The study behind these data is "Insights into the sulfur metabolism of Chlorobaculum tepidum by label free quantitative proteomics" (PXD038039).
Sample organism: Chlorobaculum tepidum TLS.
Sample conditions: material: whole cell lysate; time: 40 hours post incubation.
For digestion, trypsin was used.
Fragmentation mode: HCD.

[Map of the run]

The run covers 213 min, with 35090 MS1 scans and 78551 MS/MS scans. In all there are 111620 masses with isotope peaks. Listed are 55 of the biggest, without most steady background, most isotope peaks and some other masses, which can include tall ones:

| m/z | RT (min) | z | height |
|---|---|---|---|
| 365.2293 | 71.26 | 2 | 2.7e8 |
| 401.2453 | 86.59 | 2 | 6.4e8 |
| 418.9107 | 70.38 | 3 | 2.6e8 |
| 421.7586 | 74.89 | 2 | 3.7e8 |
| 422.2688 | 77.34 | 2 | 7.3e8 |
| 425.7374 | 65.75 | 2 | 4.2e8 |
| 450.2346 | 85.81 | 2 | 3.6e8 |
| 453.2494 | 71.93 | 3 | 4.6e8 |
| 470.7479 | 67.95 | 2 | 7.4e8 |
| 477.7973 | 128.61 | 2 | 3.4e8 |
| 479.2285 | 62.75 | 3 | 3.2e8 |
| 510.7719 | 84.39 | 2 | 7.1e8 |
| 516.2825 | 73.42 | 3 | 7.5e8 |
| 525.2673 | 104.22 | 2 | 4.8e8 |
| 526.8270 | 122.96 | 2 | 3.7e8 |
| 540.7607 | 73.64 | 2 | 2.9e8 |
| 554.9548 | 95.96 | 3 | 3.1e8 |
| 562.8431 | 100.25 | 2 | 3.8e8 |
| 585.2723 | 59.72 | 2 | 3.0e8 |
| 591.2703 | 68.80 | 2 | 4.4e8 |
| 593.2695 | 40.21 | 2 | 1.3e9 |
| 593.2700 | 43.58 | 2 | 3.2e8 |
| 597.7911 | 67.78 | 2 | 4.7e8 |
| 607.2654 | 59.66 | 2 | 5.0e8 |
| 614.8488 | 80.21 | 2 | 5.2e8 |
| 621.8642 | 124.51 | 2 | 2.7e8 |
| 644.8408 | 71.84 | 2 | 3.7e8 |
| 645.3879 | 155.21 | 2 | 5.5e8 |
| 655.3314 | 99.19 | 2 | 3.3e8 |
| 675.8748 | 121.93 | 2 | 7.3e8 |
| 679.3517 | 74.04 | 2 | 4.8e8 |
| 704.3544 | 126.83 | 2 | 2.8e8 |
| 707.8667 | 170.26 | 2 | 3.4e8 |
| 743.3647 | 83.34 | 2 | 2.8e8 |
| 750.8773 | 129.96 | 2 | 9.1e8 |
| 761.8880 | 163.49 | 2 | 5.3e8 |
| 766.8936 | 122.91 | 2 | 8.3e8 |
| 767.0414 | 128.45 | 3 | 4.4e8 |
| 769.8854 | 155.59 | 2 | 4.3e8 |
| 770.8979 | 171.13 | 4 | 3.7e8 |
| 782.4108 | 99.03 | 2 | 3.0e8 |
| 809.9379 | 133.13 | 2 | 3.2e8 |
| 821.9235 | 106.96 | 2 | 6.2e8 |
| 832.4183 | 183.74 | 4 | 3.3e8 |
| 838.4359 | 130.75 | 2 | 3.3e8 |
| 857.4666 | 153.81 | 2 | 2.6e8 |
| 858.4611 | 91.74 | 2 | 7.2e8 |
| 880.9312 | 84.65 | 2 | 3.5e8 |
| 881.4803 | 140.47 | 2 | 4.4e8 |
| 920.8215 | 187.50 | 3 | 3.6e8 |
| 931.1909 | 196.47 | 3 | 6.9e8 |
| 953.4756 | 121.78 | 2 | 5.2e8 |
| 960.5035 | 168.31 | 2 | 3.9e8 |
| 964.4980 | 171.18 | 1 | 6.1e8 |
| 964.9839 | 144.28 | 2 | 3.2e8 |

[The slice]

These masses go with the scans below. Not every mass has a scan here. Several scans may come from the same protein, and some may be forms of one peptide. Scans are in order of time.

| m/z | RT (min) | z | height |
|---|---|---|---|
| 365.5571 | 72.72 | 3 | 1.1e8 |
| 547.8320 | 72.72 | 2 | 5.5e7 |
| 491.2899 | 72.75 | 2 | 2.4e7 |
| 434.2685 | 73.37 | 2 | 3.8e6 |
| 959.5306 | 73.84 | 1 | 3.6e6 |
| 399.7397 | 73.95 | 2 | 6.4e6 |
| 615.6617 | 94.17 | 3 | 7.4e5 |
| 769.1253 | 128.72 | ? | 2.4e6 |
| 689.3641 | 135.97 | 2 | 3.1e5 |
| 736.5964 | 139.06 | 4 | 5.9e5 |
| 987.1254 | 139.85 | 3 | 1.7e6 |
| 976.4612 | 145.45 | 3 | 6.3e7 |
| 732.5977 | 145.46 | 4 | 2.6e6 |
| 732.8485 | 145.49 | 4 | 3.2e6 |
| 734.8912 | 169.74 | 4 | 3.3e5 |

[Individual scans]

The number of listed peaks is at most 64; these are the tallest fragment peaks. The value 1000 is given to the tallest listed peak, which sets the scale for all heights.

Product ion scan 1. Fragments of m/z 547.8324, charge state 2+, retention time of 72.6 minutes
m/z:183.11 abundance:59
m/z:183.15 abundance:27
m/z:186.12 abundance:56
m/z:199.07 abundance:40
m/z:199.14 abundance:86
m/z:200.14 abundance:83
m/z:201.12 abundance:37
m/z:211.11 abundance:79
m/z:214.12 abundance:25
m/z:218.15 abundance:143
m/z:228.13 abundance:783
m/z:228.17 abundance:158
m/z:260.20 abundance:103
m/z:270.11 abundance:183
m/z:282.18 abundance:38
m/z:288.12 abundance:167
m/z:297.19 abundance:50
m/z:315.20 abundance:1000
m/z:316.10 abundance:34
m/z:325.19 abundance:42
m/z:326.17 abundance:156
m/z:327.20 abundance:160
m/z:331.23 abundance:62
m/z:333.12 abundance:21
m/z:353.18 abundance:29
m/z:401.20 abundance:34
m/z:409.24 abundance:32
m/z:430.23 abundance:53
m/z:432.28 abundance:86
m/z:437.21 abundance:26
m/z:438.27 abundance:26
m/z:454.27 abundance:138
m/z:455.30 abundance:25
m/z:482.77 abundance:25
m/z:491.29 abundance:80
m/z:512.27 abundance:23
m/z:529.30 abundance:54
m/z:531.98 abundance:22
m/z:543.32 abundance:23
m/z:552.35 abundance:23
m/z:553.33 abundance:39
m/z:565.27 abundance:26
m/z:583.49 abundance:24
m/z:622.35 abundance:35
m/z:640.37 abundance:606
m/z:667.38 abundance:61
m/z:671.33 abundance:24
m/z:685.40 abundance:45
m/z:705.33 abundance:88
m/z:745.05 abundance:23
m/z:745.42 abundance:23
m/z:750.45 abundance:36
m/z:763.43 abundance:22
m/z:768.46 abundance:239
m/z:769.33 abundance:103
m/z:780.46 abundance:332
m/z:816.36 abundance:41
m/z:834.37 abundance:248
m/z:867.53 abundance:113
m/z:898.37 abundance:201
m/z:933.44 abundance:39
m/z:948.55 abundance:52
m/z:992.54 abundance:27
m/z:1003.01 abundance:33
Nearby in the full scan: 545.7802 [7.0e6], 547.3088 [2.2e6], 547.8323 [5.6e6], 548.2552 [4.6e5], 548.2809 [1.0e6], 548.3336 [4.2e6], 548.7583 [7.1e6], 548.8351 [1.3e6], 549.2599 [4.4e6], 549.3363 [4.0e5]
ID: LNVKPLDPAK (high, 99%)
Interpreted peaks: 186.12 is int. NV-CO, 200.14 is a2, 201.12 is y2-NH3, 211.11 is b2-NH3, 214.12 is int. NV, 218.15 is y2, 228.13 is b2, 228.17 is int. VK, 297.19 is y3-H2O, 315.20 is y3, 326.17 is int. PLD, 327.20 is b3, 430.23 is y4, 438.27 is b4-NH3, 454.27 is int. KPLD, 455.30 is b4, 482.77 is y9-NH3(2+), 491.29 is y9(2+), 543.32 is y5, 552.35 is b5, 622.35 is y6-H2O, 640.37 is y6, 750.45 is y7-H2O, 763.43 is b7-NH3, 768.46 is y7, 780.46 is b7, 867.53 is y8, 948.55 is b9
Probably co-isolated: VVEGM(ox)QFDR [z=2] - 199.14 is b2, 437.21 is y3, 565.27 is y4, 769.33 is y6, 898.37 is y7

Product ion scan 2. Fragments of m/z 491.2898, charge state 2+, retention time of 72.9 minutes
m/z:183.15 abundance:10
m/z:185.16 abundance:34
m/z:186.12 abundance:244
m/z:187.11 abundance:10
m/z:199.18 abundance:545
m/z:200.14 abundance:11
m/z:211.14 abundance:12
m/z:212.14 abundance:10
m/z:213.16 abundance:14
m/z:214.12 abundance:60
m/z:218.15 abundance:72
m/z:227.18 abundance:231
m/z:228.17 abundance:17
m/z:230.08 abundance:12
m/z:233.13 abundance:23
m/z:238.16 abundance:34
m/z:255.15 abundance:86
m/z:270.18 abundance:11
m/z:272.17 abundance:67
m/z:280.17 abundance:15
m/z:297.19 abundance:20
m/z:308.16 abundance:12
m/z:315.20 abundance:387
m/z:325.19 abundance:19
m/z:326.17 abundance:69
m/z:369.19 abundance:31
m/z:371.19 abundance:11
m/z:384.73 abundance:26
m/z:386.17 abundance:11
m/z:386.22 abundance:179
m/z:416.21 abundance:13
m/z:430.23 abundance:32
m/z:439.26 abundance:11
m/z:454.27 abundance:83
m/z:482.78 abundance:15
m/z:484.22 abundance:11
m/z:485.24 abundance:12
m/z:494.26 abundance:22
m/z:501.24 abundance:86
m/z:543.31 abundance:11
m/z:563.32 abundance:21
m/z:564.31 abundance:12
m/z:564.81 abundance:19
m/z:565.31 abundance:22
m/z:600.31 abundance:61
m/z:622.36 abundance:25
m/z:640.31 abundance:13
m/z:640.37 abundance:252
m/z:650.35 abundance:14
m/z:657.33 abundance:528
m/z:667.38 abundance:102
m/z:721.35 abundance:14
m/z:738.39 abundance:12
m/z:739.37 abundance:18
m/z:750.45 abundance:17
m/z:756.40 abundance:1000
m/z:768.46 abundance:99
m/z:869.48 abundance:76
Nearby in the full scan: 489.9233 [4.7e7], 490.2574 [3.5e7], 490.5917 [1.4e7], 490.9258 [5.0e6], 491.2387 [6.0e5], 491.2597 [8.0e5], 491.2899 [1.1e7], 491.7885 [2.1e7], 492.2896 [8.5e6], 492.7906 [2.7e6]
Compared with scan 1, the neutral mass is about 113.09 Da lighter. The two peak together, so the shorter may have broken off the longer in the ion source. Shared peaks include scan 1's y2, y3, y4, y5, y6 and y7. Shifted by that mass: scan 1's b3 to 214.12 (b2 here), b5 to 439.26 (b4 here), b7 to 667.38 (b6 here).
ID: NVKPLDPAK (high, 99%)
Interpreted peaks: 186.12 is a2, 200.14 is y2-H2O, 214.12 is b2, 218.15 is y2, 297.19 is y3-H2O, 315.20 is y3, 325.19 is b3-NH3, 326.17 is int. PLD, 384.73 is y7(2+), 430.23 is y4, 439.26 is b4, 454.27 is int. KPLD, 482.78 is prec-NH3(2+), 494.26 is int. PLDPA, 543.31 is y5, 622.36 is y6-H2O, 640.37 is y6, 650.35 is b6-NH3, 667.38 is b6, 750.45 is y7-H2O, 768.46 is y7

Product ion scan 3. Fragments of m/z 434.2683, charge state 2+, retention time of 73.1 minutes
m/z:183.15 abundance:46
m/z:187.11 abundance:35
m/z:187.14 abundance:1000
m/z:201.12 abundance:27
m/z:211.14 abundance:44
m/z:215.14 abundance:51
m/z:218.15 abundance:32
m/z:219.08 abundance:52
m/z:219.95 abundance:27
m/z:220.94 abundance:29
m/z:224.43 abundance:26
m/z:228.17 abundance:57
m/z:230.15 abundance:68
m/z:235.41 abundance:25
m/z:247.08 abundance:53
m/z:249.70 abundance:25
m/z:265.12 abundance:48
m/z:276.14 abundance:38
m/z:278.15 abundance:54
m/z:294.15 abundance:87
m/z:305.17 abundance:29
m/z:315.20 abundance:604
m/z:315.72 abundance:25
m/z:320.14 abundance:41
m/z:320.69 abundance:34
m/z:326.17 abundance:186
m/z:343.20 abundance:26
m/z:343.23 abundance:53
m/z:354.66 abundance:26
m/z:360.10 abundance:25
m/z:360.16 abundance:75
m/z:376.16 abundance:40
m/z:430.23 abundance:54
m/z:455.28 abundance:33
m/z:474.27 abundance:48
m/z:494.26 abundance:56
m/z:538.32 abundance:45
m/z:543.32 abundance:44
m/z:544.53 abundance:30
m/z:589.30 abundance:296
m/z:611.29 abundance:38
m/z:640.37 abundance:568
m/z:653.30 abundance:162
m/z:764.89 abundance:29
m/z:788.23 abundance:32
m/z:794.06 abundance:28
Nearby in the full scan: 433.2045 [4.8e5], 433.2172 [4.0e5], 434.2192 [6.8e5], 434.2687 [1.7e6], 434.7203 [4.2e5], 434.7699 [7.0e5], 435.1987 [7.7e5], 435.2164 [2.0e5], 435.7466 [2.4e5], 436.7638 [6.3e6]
Compared with scan 2, this peptide measures about 114.04 Da lighter. Recurring here: that scan's y2, y3, y4, y5 and y6.
ID: VKPLDPAK (high, 99%)
Interpreted peaks: 201.12 is y2-NH3, 211.14 is b2-NH3, 218.15 is y2, 228.17 is b2, 315.20 is y3, 320.69 is y6(2+), 326.17 is int. PLD, 430.23 is y4, 494.26 is int. PLDPA, 543.32 is y5, 640.37 is y6

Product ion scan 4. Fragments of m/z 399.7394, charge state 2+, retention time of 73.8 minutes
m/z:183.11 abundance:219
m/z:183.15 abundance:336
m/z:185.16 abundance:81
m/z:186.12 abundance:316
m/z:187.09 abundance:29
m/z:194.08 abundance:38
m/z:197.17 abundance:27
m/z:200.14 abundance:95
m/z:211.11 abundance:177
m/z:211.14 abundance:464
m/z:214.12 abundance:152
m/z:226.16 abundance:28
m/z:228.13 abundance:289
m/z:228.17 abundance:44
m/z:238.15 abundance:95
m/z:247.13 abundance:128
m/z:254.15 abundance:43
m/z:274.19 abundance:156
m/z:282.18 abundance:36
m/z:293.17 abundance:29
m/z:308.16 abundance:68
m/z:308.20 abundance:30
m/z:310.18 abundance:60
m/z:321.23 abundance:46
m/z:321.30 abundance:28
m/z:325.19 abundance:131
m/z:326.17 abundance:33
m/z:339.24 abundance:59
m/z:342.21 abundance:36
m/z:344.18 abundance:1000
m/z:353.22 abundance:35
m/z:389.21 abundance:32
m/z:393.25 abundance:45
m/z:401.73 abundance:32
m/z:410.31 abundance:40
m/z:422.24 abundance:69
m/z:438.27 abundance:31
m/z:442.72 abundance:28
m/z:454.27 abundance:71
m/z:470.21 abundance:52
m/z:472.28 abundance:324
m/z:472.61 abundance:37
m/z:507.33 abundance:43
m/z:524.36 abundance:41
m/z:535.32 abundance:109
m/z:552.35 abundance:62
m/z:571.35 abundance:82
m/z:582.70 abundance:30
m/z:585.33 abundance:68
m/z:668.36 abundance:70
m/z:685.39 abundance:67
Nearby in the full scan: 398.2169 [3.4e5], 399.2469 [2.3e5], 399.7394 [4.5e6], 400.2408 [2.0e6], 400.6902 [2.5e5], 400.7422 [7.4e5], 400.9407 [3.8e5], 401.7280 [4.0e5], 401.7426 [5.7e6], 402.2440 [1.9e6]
Compared with scan 1, this peptide measures about 296.19 Da lighter. Shared peaks include that scan's b2 and b5. Moved by the same mass: that scan's y5 to 247.13 (y2 here), y6 to 344.18 (y3 here), y7 to 472.28 (y4 here), y8 to 571.35 (y5 here).
ID: LNVKPLD (high, 99%)
Interpreted peaks: 183.15 is int. PL-CO, 186.12 is int. NV-CO, 200.14 is a2, 211.11 is b2-NH3, 211.14 is int. PL, 214.12 is int. NV, 228.13 is b2, 228.17 is int. VK, 247.13 is y2, 310.18 is b3-NH3, 326.17 is y3-H2O, 339.24 is int. KPL, 342.21 is int. NVK, 344.18 is y3, 438.27 is b4-NH3, 454.27 is y4-H2O, 472.28 is y4, 524.36 is a5, 535.32 is b5-NH3, 552.35 is b5, 571.35 is y5, 668.36 is y6-NH3, 685.39 is y6

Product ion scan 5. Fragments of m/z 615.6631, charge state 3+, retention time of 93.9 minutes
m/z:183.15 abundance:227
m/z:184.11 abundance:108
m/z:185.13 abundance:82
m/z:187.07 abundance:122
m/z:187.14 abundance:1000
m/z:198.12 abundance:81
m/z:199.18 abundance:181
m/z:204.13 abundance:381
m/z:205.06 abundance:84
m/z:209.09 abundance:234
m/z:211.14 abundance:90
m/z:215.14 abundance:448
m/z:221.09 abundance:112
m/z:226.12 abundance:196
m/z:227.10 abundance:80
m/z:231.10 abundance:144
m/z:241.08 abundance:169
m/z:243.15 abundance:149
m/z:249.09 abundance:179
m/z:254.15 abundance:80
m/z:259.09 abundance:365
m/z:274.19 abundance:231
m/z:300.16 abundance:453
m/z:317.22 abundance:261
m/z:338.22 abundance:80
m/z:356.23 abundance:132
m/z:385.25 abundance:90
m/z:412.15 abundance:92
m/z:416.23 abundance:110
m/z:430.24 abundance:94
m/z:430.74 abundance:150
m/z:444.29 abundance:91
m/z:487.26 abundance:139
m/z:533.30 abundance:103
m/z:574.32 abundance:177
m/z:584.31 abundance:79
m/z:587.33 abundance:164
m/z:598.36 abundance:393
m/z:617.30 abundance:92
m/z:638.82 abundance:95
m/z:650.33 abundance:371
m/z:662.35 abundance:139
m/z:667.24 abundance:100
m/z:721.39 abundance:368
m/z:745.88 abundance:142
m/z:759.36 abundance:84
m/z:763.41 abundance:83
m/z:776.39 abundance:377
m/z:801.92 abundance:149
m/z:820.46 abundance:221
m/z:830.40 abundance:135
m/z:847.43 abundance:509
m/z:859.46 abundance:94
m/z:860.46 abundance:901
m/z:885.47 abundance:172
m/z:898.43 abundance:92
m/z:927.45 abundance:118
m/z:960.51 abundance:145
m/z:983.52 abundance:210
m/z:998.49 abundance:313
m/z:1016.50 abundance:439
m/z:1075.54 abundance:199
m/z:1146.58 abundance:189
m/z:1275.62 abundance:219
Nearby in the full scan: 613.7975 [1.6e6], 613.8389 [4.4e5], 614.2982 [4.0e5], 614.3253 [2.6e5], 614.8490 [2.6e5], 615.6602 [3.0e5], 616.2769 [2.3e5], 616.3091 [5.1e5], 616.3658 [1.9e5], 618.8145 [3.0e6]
ID: NKLTIEADIANETKER (high, 99%)
Interpreted peaks: 226.12 is b2-NH3, 243.15 is b2, 300.16 is int. ADI, 338.22 is b3-H2O, 356.23 is b3, 533.30 is y4, 662.35 is y5, 759.36 is y6-NH3, 776.39 is y6, 801.92 is y14(2+), 830.40 is y7-NH3, 847.43 is y7, 885.47 is b8, 960.51 is y8, 1075.54 is y9, 1146.58 is y10, 1275.62 is y11
Probably co-isolated: EEIPIYAPGSR [z=2] - 259.09 is b2, 416.23 is y4, 487.26 is y5, 650.33 is y6, 763.41 is y7, 860.46 is y8

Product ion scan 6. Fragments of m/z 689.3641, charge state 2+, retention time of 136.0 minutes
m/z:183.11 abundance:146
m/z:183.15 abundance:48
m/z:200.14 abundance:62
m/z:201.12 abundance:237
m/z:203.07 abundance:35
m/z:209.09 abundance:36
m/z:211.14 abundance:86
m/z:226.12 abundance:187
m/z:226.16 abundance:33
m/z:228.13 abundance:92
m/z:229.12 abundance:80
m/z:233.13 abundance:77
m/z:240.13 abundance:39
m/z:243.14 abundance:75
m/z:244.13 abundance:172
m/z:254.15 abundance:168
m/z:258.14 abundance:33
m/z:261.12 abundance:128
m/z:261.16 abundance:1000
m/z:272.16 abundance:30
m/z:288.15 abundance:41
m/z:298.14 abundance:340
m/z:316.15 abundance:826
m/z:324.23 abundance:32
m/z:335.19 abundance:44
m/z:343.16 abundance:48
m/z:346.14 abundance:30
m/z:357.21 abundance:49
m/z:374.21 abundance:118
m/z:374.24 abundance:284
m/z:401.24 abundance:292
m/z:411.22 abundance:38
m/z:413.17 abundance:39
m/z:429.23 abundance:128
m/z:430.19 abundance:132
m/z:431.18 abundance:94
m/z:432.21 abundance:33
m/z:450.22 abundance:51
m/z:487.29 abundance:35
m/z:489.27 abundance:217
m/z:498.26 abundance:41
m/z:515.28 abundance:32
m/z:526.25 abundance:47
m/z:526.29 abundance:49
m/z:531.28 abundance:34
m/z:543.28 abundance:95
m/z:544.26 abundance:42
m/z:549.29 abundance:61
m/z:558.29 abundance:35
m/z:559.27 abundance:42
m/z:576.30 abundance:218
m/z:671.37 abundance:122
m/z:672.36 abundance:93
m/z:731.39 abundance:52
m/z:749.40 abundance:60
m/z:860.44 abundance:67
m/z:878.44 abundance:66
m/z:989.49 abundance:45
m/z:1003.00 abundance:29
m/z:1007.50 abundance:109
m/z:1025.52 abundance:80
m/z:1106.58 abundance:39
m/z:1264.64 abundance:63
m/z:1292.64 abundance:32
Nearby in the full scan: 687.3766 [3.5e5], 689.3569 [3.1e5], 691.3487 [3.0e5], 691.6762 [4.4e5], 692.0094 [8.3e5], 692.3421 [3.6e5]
ID: unidentified

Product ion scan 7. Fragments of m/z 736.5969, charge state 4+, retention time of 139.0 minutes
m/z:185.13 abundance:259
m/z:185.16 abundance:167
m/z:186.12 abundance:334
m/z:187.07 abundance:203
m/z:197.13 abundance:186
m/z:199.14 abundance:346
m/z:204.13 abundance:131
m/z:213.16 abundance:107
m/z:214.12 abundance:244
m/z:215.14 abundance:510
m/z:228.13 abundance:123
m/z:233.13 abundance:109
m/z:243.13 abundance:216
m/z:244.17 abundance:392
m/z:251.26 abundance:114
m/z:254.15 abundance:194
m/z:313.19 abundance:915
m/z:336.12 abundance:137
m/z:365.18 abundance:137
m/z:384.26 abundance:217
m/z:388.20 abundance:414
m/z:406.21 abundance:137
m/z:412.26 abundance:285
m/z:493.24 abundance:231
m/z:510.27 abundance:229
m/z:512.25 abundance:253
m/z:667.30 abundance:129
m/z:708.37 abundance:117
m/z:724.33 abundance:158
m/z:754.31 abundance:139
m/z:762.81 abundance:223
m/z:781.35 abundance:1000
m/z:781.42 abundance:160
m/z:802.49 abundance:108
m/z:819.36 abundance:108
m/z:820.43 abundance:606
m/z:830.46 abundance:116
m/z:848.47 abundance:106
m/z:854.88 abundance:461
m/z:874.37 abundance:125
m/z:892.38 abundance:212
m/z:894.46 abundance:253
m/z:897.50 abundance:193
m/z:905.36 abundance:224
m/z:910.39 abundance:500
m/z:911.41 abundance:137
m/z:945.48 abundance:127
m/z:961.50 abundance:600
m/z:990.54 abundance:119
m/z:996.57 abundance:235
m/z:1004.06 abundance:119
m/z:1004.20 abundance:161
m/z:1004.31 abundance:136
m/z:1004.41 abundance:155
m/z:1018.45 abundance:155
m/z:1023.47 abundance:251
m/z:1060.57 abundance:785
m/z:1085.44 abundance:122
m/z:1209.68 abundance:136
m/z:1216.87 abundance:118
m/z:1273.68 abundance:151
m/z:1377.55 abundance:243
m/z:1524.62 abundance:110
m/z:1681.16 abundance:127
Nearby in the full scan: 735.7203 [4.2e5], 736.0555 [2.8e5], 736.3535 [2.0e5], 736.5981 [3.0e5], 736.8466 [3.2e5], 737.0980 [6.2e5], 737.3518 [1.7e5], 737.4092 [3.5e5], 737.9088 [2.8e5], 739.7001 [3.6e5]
ID: ALFGSNDVTTAHSDYEIVLEGGSSSW(ox)GK (low, 40%)
Interpreted peaks: 185.13 is b2, 186.12 is y2-H2O, 204.13 is y2, 388.20 is y3-H2O, 406.21 is y3, 493.24 is y4, 667.30 is y6, 724.33 is y7, 781.35 is y8, 854.88 is b16(2+), 892.38 is y9-H2O, 910.39 is y9, 1023.47 is y10

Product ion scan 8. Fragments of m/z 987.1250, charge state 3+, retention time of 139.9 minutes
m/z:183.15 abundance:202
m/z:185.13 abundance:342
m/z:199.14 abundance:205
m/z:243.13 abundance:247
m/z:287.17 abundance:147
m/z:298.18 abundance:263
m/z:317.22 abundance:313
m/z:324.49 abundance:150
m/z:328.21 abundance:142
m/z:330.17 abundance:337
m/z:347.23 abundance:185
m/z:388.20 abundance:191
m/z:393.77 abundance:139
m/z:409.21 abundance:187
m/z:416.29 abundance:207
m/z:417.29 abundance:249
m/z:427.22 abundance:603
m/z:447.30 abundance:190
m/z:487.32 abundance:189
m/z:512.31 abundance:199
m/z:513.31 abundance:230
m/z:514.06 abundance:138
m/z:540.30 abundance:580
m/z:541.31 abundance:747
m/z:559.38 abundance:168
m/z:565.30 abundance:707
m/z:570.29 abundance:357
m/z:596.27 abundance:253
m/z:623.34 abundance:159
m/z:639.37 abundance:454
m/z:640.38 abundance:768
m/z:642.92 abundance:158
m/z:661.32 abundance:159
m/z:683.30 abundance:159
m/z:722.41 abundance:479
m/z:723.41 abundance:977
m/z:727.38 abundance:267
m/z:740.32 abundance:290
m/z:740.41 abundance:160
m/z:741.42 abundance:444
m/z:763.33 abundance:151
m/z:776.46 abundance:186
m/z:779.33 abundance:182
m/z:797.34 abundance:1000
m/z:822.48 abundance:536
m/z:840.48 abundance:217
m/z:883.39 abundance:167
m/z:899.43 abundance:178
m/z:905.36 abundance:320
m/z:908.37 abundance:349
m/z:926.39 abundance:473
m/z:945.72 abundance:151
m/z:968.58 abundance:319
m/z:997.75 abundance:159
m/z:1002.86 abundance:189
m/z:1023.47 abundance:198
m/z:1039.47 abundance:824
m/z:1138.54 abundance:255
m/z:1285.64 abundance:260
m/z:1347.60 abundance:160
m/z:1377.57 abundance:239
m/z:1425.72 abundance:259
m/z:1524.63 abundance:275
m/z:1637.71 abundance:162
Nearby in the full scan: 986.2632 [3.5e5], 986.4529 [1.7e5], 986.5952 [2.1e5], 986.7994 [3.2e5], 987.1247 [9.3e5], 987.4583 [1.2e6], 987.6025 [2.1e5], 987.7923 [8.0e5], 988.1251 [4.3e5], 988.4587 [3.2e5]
ID: ALFGSNDVTTAHSDYEIVLEGGSSSW(diox)GK (very low, 35%)
Interpreted peaks: 185.13 is b2, 596.27 is y5, 683.30 is y6, 740.32 is y7, 779.33 is y8-H2O, 797.34 is y8, 908.37 is y9-H2O, 926.39 is y9, 1039.47 is y10, 1138.54 is y11

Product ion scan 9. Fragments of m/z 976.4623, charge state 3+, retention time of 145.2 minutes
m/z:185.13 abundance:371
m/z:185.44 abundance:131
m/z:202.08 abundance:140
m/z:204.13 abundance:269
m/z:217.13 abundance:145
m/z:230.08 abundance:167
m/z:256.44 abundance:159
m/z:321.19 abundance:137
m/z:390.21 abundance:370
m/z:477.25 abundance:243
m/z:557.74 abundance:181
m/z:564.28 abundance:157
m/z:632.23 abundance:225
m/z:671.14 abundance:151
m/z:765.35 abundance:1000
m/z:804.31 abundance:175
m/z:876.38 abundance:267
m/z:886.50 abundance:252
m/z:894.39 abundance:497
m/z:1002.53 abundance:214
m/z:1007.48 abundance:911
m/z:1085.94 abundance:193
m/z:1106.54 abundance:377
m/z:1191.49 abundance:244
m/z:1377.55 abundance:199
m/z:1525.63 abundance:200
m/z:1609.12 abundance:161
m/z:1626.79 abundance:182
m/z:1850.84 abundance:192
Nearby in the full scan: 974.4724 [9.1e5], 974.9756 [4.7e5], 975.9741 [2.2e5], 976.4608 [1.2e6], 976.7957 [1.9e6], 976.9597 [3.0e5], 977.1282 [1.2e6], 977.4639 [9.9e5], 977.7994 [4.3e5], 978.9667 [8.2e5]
ID: ALFGSNDVTTAHSDYEIVLEGGSSSWGK (fairly high, 90%)
Interpreted peaks: 185.13 is b2, 202.08 is int. SN, 204.13 is y2, 230.08 is int. ND, 390.21 is y3, 477.25 is y4, 564.28 is y5, 765.35 is y8, 876.38 is y9-H2O, 894.39 is y9, 1007.48 is y10, 1106.54 is y11, 1850.84 is y17

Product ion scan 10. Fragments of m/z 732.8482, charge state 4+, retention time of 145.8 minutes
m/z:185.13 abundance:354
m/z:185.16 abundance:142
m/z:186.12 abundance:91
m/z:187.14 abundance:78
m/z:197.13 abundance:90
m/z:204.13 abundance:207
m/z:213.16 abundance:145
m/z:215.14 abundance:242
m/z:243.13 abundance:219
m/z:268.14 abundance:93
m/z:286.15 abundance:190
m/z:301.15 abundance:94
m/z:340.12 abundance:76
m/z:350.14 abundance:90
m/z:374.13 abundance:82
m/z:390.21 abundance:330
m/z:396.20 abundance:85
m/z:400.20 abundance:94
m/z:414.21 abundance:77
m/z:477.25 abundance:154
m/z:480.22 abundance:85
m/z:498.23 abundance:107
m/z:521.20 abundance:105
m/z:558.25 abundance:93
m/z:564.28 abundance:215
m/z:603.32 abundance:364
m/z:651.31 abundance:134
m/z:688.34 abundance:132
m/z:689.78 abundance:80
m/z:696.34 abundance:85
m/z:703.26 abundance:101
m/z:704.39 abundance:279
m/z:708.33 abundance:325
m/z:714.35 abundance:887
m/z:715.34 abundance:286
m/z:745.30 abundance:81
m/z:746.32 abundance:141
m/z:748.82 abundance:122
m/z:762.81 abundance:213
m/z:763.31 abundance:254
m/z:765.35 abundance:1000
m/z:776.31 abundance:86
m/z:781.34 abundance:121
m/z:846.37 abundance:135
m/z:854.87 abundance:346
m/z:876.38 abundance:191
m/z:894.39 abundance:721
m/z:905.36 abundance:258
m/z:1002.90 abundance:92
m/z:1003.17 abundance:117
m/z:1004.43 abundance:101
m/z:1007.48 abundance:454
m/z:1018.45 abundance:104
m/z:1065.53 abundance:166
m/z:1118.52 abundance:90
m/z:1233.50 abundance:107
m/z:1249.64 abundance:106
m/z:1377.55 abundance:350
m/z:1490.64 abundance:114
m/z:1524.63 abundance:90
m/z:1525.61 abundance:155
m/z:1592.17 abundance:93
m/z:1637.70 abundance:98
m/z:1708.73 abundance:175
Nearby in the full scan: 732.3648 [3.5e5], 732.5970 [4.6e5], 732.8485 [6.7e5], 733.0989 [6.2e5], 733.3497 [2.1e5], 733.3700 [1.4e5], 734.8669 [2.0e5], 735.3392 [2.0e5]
ID: ALFGSNDVTTAHSDYEIVLEGGSSSWGK at M+1 (fairly high, 90%)
Interpreted peaks: 185.13 is b2, 186.12 is y2-H2O, 204.13 is y2, 340.12 is int. HSD, 374.13 is int. GSND, 390.21 is y3, 477.25 is y4, 564.28 is y5, 651.31 is y6, 708.33 is y7, 765.35 is y8, 846.37 is b16-NH3(2+), 854.87 is b16(2+), 876.38 is y9-H2O, 894.39 is y9, 1007.48 is y10, 1708.73 is b16

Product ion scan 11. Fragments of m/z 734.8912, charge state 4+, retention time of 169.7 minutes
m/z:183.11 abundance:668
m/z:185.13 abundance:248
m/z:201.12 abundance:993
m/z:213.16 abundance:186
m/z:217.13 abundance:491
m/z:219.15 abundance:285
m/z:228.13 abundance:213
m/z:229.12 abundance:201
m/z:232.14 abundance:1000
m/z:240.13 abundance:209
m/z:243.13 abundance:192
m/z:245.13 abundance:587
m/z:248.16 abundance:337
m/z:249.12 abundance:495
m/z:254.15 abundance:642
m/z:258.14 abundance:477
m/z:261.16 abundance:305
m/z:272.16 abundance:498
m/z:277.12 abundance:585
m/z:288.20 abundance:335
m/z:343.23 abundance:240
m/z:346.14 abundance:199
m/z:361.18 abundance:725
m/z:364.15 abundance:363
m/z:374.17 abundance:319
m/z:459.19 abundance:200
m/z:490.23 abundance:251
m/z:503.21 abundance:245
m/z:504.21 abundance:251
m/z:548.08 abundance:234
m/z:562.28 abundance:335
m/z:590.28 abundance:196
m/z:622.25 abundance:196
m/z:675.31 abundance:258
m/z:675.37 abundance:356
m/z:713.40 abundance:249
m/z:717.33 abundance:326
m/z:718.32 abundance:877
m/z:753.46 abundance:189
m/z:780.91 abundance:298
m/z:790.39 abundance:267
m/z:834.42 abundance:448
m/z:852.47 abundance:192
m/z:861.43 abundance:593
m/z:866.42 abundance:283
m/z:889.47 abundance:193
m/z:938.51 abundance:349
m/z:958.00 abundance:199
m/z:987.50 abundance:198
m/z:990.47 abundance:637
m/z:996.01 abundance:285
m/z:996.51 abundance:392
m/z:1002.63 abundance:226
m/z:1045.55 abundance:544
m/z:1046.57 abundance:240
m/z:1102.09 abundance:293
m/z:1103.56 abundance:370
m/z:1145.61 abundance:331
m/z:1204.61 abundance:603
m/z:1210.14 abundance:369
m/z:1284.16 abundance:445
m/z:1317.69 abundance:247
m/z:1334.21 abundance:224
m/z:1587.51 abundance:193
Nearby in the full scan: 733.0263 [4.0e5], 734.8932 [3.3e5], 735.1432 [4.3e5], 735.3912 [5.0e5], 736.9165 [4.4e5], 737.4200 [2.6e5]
ID: ISAVFESIVDSTKNKLTIEADIANETK (high, 99%)
Interpreted peaks: 183.11 is b2-H2O, 201.12 is b2, 240.13 is int. SAV-H2O, 248.16 is y2, 254.15 is b3-H2O, 258.14 is int. SAV, 272.16 is b3, 343.23 is int. KLT, 346.14 is int. FES-H2O, 364.15 is int. FES, 562.28 is y5, 675.37 is y6, 790.39 is y7, 861.43 is y8, 938.51 is y17(2+), 987.50 is y18-NH3(2+), 990.47 is y9, 996.01 is y18(2+), 996.51 is y18(2+) iso1, 1045.55 is y19(2+), 1102.09 is y20(2+), 1103.56 is y10, 1145.61 is y21(2+), 1204.61 is y11, 1210.14 is y22(2+), 1317.69 is y12

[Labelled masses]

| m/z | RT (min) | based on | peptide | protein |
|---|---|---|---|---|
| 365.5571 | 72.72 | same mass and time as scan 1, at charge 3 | LNVKPLDPAK | fmoA |
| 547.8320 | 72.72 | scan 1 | LNVKPLDPAK | fmoA |
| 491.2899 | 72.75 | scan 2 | NVKPLDPAK | fmoA |
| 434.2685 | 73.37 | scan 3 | VKPLDPAK | fmoA |
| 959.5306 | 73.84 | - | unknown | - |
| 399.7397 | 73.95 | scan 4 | LNVKPLD | fmoA |
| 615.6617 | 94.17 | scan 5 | NKLTIEADIANETKER | fmoA |
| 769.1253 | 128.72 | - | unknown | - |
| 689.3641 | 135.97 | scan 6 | unknown | - |
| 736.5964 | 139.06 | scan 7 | ALFGSNDVTTAHSDYEIVLEGGSSSW(ox)GK (only a guess) | fmoA, if the peptide is right |
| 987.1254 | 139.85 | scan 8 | ALFGSNDVTTAHSDYEIVLEGGSSSW(diox)GK (only a guess) | fmoA, if the peptide is right |
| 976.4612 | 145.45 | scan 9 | ALFGSNDVTTAHSDYEIVLEGGSSSWGK | fmoA |
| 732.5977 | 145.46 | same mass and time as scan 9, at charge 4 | ALFGSNDVTTAHSDYEIVLEGGSSSWGK | fmoA |
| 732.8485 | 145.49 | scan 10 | ALFGSNDVTTAHSDYEIVLEGGSSSWGK at M+1 | fmoA |
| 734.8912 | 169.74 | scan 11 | ISAVFESIVDSTKNKLTIEADIANETK | fmoA |

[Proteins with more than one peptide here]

- Scans 1, 2, 3, 4, 5, 9, 10 and 11: 7 peptides of Bacteriochlorophyll a protein (fmoA, Q46393). These scans cover residues 2-29, 53-62 and 67-95 of its 366 residues. Scans 7 and 8 may belong here too.